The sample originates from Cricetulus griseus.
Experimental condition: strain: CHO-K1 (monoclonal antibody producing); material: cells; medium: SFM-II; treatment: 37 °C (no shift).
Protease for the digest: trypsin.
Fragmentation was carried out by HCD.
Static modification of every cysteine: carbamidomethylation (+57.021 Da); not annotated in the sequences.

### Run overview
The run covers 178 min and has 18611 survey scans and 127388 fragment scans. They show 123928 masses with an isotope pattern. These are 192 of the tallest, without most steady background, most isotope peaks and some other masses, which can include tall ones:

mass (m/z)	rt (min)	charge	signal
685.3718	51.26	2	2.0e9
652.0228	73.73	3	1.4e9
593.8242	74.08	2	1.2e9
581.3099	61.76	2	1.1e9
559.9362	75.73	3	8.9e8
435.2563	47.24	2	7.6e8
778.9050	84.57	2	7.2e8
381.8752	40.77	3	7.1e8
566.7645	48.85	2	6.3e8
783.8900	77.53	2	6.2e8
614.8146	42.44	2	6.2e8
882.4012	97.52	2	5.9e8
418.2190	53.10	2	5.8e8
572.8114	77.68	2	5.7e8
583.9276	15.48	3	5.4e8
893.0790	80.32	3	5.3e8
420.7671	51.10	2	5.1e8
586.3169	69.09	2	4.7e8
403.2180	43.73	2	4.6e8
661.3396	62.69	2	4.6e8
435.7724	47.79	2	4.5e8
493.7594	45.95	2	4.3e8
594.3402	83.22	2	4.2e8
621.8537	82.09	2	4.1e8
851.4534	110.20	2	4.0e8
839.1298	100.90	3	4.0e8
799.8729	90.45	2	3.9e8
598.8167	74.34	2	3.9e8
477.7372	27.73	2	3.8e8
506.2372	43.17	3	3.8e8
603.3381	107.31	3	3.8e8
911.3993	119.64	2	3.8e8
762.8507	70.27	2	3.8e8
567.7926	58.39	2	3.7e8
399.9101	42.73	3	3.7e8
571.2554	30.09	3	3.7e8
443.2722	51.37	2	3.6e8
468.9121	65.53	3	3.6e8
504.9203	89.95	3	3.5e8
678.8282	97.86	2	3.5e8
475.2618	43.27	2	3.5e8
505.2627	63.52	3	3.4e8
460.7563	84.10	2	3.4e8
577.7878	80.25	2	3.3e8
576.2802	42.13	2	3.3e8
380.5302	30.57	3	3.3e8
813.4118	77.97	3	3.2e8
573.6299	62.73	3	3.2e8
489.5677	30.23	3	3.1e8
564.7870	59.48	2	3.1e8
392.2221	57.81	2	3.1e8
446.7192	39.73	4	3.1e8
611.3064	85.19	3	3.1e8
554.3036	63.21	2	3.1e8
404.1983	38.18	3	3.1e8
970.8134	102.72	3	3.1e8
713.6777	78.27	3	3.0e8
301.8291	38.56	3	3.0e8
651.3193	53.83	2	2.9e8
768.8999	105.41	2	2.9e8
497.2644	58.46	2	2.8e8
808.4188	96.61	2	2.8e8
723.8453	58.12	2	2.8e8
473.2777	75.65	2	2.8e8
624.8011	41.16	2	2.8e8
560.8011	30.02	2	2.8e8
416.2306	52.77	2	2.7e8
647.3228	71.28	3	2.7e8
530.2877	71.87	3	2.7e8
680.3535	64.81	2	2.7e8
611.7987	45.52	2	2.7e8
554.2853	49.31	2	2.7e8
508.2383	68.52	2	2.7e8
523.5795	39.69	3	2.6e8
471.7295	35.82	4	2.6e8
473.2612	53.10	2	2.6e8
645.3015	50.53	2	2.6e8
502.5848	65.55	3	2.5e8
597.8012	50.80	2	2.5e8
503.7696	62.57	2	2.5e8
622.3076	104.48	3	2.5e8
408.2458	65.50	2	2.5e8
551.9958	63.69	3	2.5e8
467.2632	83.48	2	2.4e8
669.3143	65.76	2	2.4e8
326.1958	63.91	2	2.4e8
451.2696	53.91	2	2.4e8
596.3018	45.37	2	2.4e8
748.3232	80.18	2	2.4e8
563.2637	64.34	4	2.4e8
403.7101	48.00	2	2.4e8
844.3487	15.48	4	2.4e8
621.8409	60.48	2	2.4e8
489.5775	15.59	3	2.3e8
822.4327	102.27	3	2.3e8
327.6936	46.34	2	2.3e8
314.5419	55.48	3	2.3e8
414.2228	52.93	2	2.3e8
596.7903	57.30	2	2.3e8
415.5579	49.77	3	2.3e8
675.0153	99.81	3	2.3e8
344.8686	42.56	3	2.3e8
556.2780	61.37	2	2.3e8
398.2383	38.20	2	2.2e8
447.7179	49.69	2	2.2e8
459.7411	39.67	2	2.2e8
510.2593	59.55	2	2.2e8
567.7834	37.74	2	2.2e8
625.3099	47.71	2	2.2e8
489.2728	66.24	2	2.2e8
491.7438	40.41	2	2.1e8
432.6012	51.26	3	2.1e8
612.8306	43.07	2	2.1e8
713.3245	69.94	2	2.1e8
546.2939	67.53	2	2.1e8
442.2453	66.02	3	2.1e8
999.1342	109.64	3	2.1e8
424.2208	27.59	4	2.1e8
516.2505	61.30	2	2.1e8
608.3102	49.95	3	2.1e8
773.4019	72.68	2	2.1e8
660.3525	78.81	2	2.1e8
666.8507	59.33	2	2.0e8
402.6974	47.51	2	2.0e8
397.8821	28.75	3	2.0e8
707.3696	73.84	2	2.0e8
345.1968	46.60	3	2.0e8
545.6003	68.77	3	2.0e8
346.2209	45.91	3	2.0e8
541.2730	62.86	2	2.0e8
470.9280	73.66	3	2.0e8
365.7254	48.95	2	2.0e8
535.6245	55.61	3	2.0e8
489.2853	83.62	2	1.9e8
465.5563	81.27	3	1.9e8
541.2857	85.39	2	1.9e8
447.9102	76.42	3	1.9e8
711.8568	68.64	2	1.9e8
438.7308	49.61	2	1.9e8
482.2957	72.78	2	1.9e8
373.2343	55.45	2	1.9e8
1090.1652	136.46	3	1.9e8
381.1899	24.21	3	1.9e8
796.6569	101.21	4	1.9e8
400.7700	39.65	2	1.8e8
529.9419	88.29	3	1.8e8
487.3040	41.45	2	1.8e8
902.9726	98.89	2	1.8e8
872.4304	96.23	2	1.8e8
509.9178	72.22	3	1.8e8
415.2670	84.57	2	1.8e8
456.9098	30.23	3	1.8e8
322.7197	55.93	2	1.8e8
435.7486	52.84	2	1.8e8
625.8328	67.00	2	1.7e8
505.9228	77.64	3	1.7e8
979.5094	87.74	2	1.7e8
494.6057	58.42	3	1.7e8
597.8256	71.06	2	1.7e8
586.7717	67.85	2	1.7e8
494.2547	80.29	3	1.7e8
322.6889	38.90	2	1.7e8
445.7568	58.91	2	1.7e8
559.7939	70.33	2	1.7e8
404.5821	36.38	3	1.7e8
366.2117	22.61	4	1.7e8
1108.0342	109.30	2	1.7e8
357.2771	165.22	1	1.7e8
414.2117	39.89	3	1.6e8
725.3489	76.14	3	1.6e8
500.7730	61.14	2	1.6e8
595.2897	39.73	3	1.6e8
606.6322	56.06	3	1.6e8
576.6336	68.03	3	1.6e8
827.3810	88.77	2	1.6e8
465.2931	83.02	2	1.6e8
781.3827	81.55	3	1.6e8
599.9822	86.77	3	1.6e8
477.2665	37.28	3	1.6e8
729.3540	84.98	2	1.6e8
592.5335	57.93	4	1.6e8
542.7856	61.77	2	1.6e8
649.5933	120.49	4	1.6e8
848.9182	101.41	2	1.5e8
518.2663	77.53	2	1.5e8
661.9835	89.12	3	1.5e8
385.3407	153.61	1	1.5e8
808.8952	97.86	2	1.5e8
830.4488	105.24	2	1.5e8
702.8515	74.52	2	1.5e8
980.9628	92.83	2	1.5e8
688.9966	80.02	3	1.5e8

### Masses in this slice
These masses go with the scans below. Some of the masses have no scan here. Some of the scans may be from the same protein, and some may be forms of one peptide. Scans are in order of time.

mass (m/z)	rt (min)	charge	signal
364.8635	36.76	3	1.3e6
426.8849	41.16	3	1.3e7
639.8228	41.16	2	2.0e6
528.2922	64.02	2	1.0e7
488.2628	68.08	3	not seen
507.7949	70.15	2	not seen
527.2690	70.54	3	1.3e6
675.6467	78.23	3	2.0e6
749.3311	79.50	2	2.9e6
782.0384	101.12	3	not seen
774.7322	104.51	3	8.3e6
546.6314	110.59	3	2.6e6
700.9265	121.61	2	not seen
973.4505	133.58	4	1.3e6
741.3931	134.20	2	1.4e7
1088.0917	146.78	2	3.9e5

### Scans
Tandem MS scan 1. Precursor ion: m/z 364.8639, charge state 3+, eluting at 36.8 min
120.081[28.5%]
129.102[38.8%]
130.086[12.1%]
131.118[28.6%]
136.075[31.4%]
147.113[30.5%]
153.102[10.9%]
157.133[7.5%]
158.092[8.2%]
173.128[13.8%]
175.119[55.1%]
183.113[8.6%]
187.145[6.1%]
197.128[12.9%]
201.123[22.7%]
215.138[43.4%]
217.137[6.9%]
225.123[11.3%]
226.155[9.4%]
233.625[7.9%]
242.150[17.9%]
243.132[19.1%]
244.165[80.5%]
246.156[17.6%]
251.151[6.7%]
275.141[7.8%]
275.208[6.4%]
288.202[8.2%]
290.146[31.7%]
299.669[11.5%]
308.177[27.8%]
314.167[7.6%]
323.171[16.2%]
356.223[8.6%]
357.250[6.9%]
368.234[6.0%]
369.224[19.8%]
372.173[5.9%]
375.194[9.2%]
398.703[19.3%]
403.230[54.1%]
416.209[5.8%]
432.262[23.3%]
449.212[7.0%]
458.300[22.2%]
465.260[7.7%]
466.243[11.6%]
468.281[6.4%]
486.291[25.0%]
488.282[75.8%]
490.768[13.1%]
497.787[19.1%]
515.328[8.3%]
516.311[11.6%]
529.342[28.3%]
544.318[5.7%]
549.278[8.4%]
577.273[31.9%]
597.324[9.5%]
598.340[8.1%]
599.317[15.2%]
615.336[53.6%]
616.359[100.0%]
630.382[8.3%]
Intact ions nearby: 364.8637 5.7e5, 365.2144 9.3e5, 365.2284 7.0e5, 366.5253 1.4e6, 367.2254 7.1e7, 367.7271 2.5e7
What each peak is: 136.08 (imm Y), 158.09 (y1-NH3), 175.12 (y1), 290.15 (y2), 403.23 (y3), 449.21 (b3), 465.26 (y7++), 516.31 (y4), 549.28 (a4), 577.27 (b4)
Best candidate: YREQLLDR - confident
Protein: Charged multivesicular body protein 6 isoform X2 (Chmp6, A0A8C2N1A5)

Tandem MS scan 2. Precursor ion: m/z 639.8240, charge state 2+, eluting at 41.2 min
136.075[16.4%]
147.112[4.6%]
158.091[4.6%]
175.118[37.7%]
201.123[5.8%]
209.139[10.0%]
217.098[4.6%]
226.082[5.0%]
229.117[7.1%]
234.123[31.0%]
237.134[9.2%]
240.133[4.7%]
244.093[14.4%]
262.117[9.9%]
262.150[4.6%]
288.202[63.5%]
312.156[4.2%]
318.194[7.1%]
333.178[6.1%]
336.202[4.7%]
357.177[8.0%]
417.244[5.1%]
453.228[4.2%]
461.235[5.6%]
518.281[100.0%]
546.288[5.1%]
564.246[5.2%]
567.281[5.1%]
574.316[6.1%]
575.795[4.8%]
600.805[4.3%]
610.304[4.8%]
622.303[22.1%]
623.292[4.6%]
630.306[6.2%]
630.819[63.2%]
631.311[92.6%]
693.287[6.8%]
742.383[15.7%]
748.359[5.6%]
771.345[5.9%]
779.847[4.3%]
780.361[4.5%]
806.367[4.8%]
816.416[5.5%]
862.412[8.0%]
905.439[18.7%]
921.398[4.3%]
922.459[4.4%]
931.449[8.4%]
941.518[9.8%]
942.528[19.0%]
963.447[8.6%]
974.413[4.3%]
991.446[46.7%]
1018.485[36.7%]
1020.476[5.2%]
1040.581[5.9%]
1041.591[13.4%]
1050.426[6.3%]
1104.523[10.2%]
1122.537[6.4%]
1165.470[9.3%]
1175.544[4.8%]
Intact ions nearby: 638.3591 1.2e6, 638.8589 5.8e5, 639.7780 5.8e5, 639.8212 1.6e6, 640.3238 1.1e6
What each peak is: 136.08 (imm Y), 158.09 (y1-NH3), 175.12 (y1), 201.12 (int(DI-CO)), 226.08 (b2-H2O), 229.12 (int(DI)), 244.09 (b2), 288.20 (y2), 357.18 (b3), 417.24 (y3), 453.23 (y7-NH3++), 518.28 (y8++), 546.29 (y4), 567.28 (y9-NH3++), 575.80 (y9++), 630.82 (precursor-H2O++), 631.31 (precursor-NH3++), 742.38 (y6-NH3), 862.41 (b7), 905.44 (y7-NH3), 963.45 (a8), 974.41 (b8-NH3), 991.45 (b8), 1104.52 (b9)
Best candidate: QDIYGREELR - confident
Protein: Serpin H1 (I79_021710, G3IDD4)

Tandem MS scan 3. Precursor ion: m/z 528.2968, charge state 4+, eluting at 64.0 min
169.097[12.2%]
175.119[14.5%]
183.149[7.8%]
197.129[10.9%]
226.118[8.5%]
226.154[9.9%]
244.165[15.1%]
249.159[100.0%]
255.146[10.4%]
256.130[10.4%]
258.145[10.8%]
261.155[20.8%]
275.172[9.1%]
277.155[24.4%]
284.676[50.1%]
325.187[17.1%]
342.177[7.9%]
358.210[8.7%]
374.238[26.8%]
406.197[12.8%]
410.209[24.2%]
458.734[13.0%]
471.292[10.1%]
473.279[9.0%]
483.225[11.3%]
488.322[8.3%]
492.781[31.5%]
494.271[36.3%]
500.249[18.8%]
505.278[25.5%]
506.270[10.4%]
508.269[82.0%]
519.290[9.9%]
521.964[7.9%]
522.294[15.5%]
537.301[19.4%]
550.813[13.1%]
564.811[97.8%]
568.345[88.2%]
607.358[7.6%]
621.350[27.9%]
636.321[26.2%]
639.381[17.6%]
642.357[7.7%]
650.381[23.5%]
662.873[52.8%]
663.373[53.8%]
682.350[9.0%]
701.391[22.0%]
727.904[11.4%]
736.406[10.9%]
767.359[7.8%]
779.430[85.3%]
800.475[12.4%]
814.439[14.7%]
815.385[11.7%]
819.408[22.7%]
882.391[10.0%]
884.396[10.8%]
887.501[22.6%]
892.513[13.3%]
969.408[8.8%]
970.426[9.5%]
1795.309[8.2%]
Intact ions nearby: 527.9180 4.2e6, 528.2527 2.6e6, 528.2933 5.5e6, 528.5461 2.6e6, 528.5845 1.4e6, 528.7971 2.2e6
What each peak is: no assignments
Best candidate: unknown
Part of the spectrum fits: NKEQLSDMMMINK, charge 3, m/z 527.92; its peaks: 261.16 (y2), 374.24 (y3), 500.25 (b4), 505.28 (y4), 636.32 (y5), 767.36 (y6), 815.39 (b7), 882.39 (y7)

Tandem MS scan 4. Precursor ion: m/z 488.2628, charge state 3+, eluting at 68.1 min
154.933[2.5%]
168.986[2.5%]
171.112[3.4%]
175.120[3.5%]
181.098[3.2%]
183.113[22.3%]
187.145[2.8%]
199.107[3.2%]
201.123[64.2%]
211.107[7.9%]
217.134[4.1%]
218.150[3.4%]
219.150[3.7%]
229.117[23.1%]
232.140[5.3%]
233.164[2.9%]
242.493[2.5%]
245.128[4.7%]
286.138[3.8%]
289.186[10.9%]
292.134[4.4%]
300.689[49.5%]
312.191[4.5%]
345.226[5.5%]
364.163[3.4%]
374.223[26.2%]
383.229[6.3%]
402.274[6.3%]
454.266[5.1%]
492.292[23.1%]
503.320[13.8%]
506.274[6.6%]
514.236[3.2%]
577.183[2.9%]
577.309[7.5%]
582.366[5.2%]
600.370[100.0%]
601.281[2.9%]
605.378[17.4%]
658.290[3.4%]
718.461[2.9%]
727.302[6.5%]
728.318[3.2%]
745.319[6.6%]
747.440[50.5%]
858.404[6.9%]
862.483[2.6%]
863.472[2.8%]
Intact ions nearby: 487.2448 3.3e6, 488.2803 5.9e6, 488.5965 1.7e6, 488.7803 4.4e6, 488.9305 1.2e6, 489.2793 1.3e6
What each peak is: 175.12 (y1), 232.14 (y2), 292.13 (b5-H2O++), 345.23 (y3), 364.16 (b7-H2O++), 492.29 (y4), 514.24 (b4), 605.38 (y5), 658.29 (b6), 718.46 (y6), 745.32 (b7), 858.40 (b8)
Best candidate: RDNQSGSLLFIGR - confident
Protein: Serpin H1 (I79_021710, G3IDD4)

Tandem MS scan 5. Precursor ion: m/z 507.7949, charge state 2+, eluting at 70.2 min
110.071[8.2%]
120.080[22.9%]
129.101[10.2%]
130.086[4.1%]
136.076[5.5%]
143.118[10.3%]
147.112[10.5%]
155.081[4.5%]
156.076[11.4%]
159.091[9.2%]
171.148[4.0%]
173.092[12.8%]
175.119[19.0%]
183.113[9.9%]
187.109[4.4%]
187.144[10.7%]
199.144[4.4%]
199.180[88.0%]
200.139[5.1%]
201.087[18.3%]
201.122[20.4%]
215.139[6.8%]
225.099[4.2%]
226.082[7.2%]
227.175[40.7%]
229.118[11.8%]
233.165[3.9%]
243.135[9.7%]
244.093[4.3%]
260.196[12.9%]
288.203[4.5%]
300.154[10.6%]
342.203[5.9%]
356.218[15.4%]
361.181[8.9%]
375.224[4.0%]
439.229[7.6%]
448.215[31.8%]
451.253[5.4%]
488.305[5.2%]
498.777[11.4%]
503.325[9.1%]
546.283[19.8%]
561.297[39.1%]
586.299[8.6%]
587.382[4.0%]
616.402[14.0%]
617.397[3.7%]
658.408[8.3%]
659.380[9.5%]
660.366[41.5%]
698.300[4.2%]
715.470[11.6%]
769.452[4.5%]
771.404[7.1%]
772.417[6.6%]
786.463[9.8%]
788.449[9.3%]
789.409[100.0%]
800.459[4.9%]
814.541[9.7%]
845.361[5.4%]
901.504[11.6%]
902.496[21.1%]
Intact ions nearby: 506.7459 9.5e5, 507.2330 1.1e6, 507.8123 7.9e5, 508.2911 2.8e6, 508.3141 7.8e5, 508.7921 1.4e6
What each peak is: 129.10 (y1-H2O), 130.09 (y1-NH3), 147.11 (y1), 201.12 (a2), 229.12 (b2), 260.20 (y2), 375.22 (y3), 451.25 (y8++), 488.31 (y4), 587.38 (y5), 658.41 (y6), 769.45 (y7-NH3), 786.46 (y7), 901.50 (y8)
Best candidate: LDQAVLDLK - fairly confident
Protein: Protein unc-45 homolog A (Unc45a, A0A9J7FQL1)

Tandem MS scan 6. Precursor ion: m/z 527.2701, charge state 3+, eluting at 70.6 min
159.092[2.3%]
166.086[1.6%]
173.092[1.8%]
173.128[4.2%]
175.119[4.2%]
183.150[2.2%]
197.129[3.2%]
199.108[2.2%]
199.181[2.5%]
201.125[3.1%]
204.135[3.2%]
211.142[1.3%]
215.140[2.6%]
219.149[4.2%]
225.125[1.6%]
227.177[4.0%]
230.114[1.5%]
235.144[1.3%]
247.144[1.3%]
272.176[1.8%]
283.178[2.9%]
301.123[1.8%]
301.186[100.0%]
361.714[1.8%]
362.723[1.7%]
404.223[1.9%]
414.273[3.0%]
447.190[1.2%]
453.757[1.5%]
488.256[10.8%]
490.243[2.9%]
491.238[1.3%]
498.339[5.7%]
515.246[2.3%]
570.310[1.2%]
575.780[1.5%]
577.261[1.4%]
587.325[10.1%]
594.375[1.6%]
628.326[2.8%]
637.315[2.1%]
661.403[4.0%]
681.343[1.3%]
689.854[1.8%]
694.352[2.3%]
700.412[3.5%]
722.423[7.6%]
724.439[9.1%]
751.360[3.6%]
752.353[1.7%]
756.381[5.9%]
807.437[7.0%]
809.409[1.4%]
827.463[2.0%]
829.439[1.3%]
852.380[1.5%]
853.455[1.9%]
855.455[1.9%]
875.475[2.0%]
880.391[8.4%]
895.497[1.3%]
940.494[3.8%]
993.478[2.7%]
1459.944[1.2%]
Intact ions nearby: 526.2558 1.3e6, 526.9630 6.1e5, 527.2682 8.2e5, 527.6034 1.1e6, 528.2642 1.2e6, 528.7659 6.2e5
What each peak is: 175.12 (y1), 488.26 (y4), 490.24 (b4), 570.31 (y5-NH3), 587.33 (y5), 637.32 (b5), 694.35 (b12-H2O++), 700.41 (y6), 751.36 (b6), 829.44 (y7), 880.39 (b7), 993.48 (b8)
Best candidate: RGEFFNELVGQQR - confident
Protein: Integrin beta (Itgb1, G3HZ55)

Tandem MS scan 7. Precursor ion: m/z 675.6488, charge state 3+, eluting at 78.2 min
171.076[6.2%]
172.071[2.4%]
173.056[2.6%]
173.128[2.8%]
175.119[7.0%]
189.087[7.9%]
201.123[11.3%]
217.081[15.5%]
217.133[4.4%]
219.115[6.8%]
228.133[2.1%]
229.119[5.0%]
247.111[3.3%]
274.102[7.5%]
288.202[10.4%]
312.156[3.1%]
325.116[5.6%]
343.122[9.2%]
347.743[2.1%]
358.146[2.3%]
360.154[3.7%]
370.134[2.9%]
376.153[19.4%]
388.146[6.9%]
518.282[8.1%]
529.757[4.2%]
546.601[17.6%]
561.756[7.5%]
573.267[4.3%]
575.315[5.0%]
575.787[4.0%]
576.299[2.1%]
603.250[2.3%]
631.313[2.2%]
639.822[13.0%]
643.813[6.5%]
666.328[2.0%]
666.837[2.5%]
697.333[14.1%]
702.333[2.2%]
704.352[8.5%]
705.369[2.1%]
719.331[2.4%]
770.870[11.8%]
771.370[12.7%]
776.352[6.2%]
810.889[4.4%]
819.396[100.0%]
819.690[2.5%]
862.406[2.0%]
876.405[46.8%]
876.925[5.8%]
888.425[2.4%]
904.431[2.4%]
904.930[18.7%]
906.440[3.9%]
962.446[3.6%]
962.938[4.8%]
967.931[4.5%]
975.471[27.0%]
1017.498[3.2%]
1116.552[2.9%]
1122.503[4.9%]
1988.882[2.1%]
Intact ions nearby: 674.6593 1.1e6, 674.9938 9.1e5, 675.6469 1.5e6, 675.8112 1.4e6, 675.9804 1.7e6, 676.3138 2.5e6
Compared with scan 2, the neutral mass is about 746.29 Da heavier. Shared peaks include that scan's y1, y2, y8++ and y9++.
What each peak is: 172.07 (int(GN)), 173.06 (int(DG)), 175.12 (y1), 189.09 (a2), 201.12 (int(DI-CO)), 217.08 (b2), 229.12 (int(DI)), 274.10 (b3), 288.20 (y2), 360.15 (int(PFD)), 370.13 (b4-H2O), 388.15 (b4), 518.28 (y8++), 575.79 (y9++), 631.31 (y10-NH3++), 639.82 (y10++), 697.33 (y11++), 770.87 (y12++), 771.37 (y12++ M+1), 810.89 (y13-NH3++), 819.40 (y13++), 904.93 (y15++), 962.45 (y16++)
Best candidate: TDGNPFDQDIYGREELR - confident
Protein: Serpin H1 (I79_021710, G3IDD4)

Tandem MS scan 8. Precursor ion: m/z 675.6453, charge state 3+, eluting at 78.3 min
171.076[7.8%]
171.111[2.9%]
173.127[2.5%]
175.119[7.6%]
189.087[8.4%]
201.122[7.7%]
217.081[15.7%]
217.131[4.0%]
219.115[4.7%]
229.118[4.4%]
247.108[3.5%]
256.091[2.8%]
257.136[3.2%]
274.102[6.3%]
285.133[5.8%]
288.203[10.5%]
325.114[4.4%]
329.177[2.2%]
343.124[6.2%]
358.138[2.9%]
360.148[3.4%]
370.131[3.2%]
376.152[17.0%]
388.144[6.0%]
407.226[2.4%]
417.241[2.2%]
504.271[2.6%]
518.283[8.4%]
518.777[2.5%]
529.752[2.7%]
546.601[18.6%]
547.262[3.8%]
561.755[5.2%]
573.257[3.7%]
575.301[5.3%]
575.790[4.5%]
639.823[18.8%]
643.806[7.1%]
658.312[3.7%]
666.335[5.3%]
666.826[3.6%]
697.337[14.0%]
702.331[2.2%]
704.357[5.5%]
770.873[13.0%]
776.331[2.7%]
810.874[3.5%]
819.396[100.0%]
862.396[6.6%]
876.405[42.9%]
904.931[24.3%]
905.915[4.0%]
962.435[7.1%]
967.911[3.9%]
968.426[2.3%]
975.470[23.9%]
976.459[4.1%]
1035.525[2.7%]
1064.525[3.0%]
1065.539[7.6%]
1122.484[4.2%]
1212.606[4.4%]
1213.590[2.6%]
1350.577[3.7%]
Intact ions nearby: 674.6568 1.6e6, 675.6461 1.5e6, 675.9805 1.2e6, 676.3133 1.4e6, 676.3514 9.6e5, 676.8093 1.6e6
Same precursor as scan 7 and at about the same time. Recurring here: scan 7's y8++, y9++, y10++, y11++, y12++, y13++, y15++ and y16++.
What each peak is: 175.12 (y1), 189.09 (a2), 201.12 (int(DI-CO)), 217.08 (b2), 229.12 (int(DI)), 256.09 (b3-H2O), 274.10 (b3), 288.20 (y2), 360.15 (a4), 370.13 (b4-H2O), 388.14 (b4), 417.24 (y3), 518.28 (y8++), 575.79 (y9++), 639.82 (y10++), 697.34 (y11++), 770.87 (y12++), 810.87 (y13-NH3++), 819.40 (y13++), 876.41 (y14++), 904.93 (y15++), 962.44 (y16++)
Best candidate: TDGNPFDQDIYGREELR - confident
Protein: Serpin H1 (I79_021710, G3IDD4)

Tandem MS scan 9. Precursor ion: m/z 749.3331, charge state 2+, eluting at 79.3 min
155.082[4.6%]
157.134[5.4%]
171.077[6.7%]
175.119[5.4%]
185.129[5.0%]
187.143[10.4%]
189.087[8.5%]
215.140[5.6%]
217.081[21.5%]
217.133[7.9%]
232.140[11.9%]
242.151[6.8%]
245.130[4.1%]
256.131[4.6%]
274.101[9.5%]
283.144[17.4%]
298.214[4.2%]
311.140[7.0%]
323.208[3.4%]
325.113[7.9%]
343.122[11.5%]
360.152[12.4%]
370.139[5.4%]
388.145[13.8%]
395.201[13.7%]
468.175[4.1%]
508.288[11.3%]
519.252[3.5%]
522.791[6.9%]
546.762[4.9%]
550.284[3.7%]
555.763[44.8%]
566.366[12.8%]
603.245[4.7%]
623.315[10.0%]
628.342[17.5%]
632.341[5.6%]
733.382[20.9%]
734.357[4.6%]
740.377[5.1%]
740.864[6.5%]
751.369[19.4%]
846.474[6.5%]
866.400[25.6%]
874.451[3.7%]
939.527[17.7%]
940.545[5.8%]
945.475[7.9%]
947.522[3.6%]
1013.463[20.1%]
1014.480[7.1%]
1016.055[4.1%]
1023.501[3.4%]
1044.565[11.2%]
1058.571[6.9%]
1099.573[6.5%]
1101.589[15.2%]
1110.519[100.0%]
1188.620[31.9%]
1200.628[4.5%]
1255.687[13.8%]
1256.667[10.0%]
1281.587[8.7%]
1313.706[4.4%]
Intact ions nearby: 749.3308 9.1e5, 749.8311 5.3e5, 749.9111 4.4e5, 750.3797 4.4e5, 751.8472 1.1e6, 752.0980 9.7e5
Compared with scan 8, the neutral mass is about 527.26 Da lighter. Recurring here: that scan's b2, b3, b4 and y1. Shifted by that mass, divided by the ion's charge: scan 8's y13++ to 555.76 (y9++ here).
What each peak is: 175.12 (y1), 189.09 (a2), 217.08 (b2), 217.13 (int(PF-CO)), 232.14 (y2), 245.13 (int(PF)), 274.10 (b3), 360.15 (a4), 370.14 (b4-H2O), 388.15 (b4), 395.20 (y3), 468.18 (b5-NH3), 508.29 (y4), 546.76 (y9-H2O++), 555.76 (y9++), 623.32 (y5), 751.37 (y6), 866.40 (y7), 1013.46 (y8), 1110.52 (y9), 1281.59 (y11)
Best candidate: TDGNPFDQDIYGR - confident
Protein: Serpin H1 (I79_021710, G3IDD4)

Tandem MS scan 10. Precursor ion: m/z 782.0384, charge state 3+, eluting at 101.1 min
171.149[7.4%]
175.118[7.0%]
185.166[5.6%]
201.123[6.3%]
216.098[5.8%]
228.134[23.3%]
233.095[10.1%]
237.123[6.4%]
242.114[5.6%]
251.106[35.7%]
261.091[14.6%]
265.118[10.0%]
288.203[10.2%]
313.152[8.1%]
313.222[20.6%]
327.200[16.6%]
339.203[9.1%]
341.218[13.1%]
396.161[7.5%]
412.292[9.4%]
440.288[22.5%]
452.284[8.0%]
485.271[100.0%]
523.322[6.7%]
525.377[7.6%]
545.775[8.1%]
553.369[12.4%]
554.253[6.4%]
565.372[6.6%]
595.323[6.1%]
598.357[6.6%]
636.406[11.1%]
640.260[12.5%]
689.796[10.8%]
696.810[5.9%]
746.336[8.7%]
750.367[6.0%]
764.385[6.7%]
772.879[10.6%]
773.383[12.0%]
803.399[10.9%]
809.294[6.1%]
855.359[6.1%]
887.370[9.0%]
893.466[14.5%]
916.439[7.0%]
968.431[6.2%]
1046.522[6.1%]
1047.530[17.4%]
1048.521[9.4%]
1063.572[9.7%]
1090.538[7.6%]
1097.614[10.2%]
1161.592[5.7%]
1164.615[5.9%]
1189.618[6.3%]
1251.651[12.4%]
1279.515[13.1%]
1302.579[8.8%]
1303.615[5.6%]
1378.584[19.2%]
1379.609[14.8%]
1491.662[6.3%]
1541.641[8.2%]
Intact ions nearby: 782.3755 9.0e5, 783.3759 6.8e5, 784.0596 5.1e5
What each peak is: 228.13 (b3), 233.10 (y2-H2O), 251.11 (y2), 313.22 (a4), 327.20 (int(GGIV)), 341.22 (b4), 396.16 (y3-H2O), 412.29 (a5), 440.29 (b5), 525.38 (a6), 553.37 (b6), 887.37 (y15-H2O++), 916.44 (b17++)
Best candidate: LGGIVLPNDGQCHLENNVYTM - fairly confident
Protein: Integrin beta (Itgb1, G3HZ55)

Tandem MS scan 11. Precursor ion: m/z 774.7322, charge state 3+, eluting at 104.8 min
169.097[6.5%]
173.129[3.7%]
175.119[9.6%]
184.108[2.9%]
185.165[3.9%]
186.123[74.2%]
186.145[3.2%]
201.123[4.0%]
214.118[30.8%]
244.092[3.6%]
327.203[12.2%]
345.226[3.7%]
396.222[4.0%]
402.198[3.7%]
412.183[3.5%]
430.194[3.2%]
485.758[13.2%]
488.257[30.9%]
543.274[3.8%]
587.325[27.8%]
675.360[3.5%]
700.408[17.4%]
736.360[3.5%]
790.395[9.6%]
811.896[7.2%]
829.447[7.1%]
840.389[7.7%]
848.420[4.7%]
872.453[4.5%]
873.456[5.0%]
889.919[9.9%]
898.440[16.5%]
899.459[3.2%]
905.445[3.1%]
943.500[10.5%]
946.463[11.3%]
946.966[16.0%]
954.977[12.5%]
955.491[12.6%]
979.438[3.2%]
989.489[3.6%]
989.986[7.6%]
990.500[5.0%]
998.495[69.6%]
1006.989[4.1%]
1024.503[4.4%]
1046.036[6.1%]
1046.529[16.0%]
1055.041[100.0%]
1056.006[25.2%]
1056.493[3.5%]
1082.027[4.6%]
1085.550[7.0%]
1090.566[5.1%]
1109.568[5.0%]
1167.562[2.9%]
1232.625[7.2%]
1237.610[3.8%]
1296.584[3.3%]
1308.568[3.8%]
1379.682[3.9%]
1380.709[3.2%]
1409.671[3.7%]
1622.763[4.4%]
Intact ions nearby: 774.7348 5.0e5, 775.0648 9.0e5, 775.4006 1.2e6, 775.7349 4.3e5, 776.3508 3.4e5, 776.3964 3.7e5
Relative to scan 6, the neutral mass is about 742.39 Da heavier. Shared peaks include that scan's y1, y4, y5, y6 and y7. Shifted by that mass: scan 6's b4 to 1232.63 (b11 here), b5 to 1379.68 (b12 here), b7 to 1622.76 (b14 here).
What each peak is: 173.13 (int(LS-CO)), 175.12 (y1), 186.12 (a2), 201.12 (int(LS)), 214.12 (b2), 244.09 (int(NE)), 327.20 (b3), 396.22 (b4-H2O), 488.26 (y4), 543.27 (b10++), 587.33 (y5), 700.41 (y6), 790.40 (y13++), 811.90 (b14++), 829.45 (y7), 889.92 (y15-NH3++), 898.44 (y15++), 943.50 (y8), 946.46 (b17++), 946.97 (b17++ M+1), 954.98 (y16++), 989.49 (y17-H2O++), 989.99 (y17-NH3++), 998.50 (y17++), 1046.04 (y18-H2O++), 1046.53 (y18-NH3++), 1055.04 (y18++), 1085.55 (b10), 1090.57 (y9), 1232.63 (b11), 1237.61 (y10), 1379.68 (b12), 1622.76 (b14)
Best candidate: NVLSLTDRGEFFNELVGQQR - confident
Protein: Integrin beta (Itgb1, G3HZ55)

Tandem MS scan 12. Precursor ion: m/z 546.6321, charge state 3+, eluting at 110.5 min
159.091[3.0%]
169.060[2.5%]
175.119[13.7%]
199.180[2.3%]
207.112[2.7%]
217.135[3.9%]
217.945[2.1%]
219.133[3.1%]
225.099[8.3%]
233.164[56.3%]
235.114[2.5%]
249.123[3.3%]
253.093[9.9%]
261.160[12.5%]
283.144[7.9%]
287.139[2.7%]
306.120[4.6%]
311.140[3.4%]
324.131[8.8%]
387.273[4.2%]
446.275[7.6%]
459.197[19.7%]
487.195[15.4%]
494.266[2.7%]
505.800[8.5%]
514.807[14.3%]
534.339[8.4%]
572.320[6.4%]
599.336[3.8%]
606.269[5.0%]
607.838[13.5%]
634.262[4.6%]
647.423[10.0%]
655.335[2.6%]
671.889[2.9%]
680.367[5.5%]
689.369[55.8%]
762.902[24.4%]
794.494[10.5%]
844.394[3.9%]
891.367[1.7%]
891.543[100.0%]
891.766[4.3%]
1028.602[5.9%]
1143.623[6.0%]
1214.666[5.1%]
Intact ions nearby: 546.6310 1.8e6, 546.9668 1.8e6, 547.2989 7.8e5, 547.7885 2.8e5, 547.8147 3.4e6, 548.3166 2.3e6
What each peak is: 175.12 (y1), 225.10 (int(DH-CO)), 233.16 (a2), 253.09 (int(DH)), 261.16 (b2), 283.14 (int(FY-CO)), 311.14 (int(FY)), 324.13 (int(ADH)), 387.27 (y3), 446.28 (y7++), 487.20 (int(YADH)), 514.81 (y8++), 534.34 (y4), 572.32 (y9++), 607.84 (y10++), 647.42 (y5), 680.37 (y11-H2O++), 689.37 (y11++), 762.90 (y12++), 794.49 (y6), 844.39 (b7), 891.54 (y7), 1028.60 (y8), 1143.62 (y9), 1214.67 (y10)
Best candidate: LFYADHPFIFLVR - confident
Protein: Serpin H1 (I79_021710, G3IDD4)

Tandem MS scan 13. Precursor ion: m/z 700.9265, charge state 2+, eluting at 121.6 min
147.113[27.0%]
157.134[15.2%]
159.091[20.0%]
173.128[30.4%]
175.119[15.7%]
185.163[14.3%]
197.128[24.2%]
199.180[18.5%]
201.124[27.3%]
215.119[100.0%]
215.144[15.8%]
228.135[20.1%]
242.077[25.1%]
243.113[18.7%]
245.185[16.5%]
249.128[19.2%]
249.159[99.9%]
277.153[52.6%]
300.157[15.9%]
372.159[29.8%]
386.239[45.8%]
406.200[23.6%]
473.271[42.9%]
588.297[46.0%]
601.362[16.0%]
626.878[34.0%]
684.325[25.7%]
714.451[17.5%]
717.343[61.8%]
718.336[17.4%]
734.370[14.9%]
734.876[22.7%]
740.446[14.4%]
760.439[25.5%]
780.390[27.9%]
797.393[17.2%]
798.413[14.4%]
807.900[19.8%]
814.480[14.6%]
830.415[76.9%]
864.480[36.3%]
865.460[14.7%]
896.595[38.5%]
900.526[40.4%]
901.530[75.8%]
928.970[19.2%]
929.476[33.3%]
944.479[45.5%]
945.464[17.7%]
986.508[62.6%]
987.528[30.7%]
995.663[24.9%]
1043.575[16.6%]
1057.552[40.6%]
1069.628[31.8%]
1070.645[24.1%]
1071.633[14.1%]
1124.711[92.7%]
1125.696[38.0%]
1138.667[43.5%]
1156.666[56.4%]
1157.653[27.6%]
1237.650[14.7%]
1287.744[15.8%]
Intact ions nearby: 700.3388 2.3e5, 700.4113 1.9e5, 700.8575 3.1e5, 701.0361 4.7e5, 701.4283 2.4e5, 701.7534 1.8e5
What each peak is: 245.19 (y2), 249.16 (a2), 277.15 (b2), 406.20 (b3), 626.88 (b11-NH3++), 760.44 (b6), 896.60 (y8), 995.66 (y9), 1069.63 (b9), 1124.71 (y10), 1138.67 (b10-H2O), 1156.67 (b10), 1287.74 (y11)
Best candidate: IYEVVRPLVSLL - confident
Protein: Protein unc-45 homolog A (Unc45a, A0A9J7FQL1)

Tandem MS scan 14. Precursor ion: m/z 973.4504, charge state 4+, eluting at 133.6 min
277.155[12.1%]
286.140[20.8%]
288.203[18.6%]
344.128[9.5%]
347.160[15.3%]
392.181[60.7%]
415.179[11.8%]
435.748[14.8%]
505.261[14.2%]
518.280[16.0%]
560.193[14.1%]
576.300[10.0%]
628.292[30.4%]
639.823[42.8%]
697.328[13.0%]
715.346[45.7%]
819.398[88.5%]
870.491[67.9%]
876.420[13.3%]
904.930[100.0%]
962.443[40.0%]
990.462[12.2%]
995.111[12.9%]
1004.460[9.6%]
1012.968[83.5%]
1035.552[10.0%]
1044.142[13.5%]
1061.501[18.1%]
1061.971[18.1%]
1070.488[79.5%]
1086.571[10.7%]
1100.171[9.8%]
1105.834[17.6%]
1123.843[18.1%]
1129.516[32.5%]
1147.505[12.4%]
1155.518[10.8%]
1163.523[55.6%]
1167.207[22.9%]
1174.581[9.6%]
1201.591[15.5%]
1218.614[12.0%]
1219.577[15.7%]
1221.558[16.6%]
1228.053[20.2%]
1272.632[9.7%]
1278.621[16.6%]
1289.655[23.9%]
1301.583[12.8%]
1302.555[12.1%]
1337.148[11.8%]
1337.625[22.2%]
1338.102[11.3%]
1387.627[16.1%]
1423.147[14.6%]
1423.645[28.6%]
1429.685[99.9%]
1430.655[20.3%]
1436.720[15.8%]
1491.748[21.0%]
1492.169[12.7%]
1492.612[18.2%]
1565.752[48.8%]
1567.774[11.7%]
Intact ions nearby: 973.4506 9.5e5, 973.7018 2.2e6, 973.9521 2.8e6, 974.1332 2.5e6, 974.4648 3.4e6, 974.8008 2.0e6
Against scan 7, the neutral mass is about 1865.85 Da heavier. Shared peaks include scan 7's y2, y8++, y10++, y11++, y13++, y15++ and y16++.
What each peak is: 277.16 (int(LY)), 288.20 (y2), 392.18 (b3), 505.26 (b4), 518.28 (y8++), 576.30 (b5), 639.82 (y10++), 697.33 (y11++), 819.40 (y13++), 876.42 (b15++), 904.93 (y15++), 962.44 (y16++), 1004.46 (y17-NH3++), 1012.97 (y17++), 1035.55 (y8), 1061.50 (b19-H2O++), 1061.97 (y18-NH3++), 1070.49 (b19++), 1105.83 (y28+++), 1129.52 (y29+++), 1163.52 (y19++), 1167.21 (y30+++), 1218.61 (b11), 1221.56 (y31+++), 1228.05 (y20++), 1278.62 (y10), 1289.66 (b12), 1301.58 (y21++), 1387.63 (y23++), 1423.15 (y24++), 1423.65 (y24++ M+1), 1436.72 (b13), 1565.75 (b14)
Best candidate: DLYLASVFHATAFEWDTDGNPFDQDIYGREELR - confident
Protein: Serpin H1 (I79_021710, G3IDD4)

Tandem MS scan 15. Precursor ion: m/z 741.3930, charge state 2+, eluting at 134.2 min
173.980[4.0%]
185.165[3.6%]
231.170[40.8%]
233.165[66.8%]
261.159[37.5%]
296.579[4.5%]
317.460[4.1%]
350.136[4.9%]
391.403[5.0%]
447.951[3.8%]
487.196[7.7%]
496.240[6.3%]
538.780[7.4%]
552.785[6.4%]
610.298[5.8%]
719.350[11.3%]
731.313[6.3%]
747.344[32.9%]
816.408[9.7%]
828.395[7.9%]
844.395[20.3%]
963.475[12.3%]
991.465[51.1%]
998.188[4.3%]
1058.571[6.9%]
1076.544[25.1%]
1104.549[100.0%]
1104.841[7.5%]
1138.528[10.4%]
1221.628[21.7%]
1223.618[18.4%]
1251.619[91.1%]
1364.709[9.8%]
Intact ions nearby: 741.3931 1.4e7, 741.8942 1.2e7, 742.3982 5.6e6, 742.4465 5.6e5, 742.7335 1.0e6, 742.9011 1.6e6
Against scan 12, the neutral mass is about 156.10 Da lighter. Shared peaks include scan 12's b2 and b7. Moved by the same mass: that scan's y3 to 231.17 (y2 here), y10 to 1058.57 (y9 here).
What each peak is: 231.17 (y2), 233.17 (a2), 261.16 (b2), 350.14 (int(YAD)), 487.20 (int(YADH)), 496.24 (b8++), 552.79 (b9++), 719.35 (a6), 747.34 (b6), 816.41 (a7), 844.40 (b7), 963.48 (a8), 991.47 (b8), 1058.57 (y9), 1104.55 (b9), 1221.63 (y10), 1223.62 (a10), 1251.62 (b10), 1364.71 (b11)
Best candidate: LFYADHPFIFLV - confident
Protein: Serpin H1 (I79_021710, G3IDD4)

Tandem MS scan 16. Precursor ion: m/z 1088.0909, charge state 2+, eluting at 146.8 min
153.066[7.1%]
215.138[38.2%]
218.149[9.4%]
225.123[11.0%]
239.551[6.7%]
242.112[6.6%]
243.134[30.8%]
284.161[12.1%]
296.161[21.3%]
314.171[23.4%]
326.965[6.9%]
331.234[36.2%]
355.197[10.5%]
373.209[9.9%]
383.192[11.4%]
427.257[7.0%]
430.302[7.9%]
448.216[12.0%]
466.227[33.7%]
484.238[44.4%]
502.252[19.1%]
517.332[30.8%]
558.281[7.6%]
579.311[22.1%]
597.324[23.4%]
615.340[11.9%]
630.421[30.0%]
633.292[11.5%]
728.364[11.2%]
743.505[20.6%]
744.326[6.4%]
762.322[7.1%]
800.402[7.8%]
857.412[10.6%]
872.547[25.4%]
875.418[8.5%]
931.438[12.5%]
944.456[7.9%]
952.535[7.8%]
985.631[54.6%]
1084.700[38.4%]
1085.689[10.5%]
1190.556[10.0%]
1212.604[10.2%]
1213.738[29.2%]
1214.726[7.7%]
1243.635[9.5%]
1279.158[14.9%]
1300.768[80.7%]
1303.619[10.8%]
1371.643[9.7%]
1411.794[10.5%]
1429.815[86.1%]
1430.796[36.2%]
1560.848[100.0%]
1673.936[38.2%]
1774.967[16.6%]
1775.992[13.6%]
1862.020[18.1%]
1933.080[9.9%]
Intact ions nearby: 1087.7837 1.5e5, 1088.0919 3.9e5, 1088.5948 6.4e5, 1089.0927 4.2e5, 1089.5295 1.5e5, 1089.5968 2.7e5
What each peak is: 215.14 (a2), 218.15 (y2), 225.12 (b2-H2O), 243.13 (b2), 296.16 (b3-H2O), 314.17 (b3), 331.23 (y3), 373.21 (int(IAST)), 383.19 (b4-H2O), 430.30 (y4), 484.24 (b5-H2O), 502.25 (b5), 517.33 (y5), 597.32 (b6-H2O), 615.34 (b6), 630.42 (y6), 728.36 (b7-H2O), 743.51 (y7), 857.41 (b8-H2O), 872.55 (y8), 875.42 (b8), 985.63 (y9), 1084.70 (y10), 1190.56 (b11), 1213.74 (y11), 1300.77 (y12), 1411.79 (y13-H2O), 1429.82 (y13), 1560.85 (y14), 1673.94 (y15), 1774.97 (y16), 1862.02 (y17), 1933.08 (y18)
Best candidate: EIASTLMESEVLEILSVLAK - confident
Protein: Protein unc-45 homolog A (Unc45a, A0A9J7FQL1)

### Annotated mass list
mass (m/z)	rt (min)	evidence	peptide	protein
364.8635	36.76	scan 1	YREQLLDR	Chmp6
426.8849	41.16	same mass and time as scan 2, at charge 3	QDIYGREELR	Serpin H1 (G3IDD4)
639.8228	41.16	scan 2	QDIYGREELR	Serpin H1 (G3IDD4)
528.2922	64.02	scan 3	not assigned	-
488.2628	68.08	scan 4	RDNQSGSLLFIGR	Serpin H1 (G3IDD4)
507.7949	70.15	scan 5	LDQAVLDLK	Unc45a
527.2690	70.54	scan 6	RGEFFNELVGQQR	Itgb1
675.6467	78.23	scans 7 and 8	TDGNPFDQDIYGREELR	Serpin H1 (G3IDD4)
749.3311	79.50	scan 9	TDGNPFDQDIYGR	Serpin H1 (G3IDD4)
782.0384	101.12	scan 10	LGGIVLPNDGQCHLENNVYTM	Itgb1
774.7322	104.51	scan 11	NVLSLTDRGEFFNELVGQQR	Itgb1
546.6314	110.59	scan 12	LFYADHPFIFLVR	Serpin H1 (G3IDD4)
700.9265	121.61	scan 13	IYEVVRPLVSLL	Unc45a
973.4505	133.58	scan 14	DLYLASVFHATAFEWDTDGNPFDQDIYGREELR	Serpin H1 (G3IDD4)
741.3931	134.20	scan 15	LFYADHPFIFLV	Serpin H1 (G3IDD4)
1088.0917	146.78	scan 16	EIASTLMESEVLEILSVLAK	Unc45a

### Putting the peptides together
- Scans 2, 4, 7, 8, 9, 12, 14 and 15: 7 peptides of Serpin H1 (I79_021710, G3IDD4). These scans cover residues 344-376 and 380-404 of its 417 residues.
- Scans 5, 13 and 16: 3 peptides of Protein unc-45 homolog A (Unc45a, A0A9J7FQL1). These scans cover residues 150-158, 772-783 and 937-956 of its 986 residues.
- Scans 6, 10 and 11: 3 peptides of Integrin beta (Itgb1, G3HZ55). These scans cover residues 221-240 and 290-310 of its 798 residues.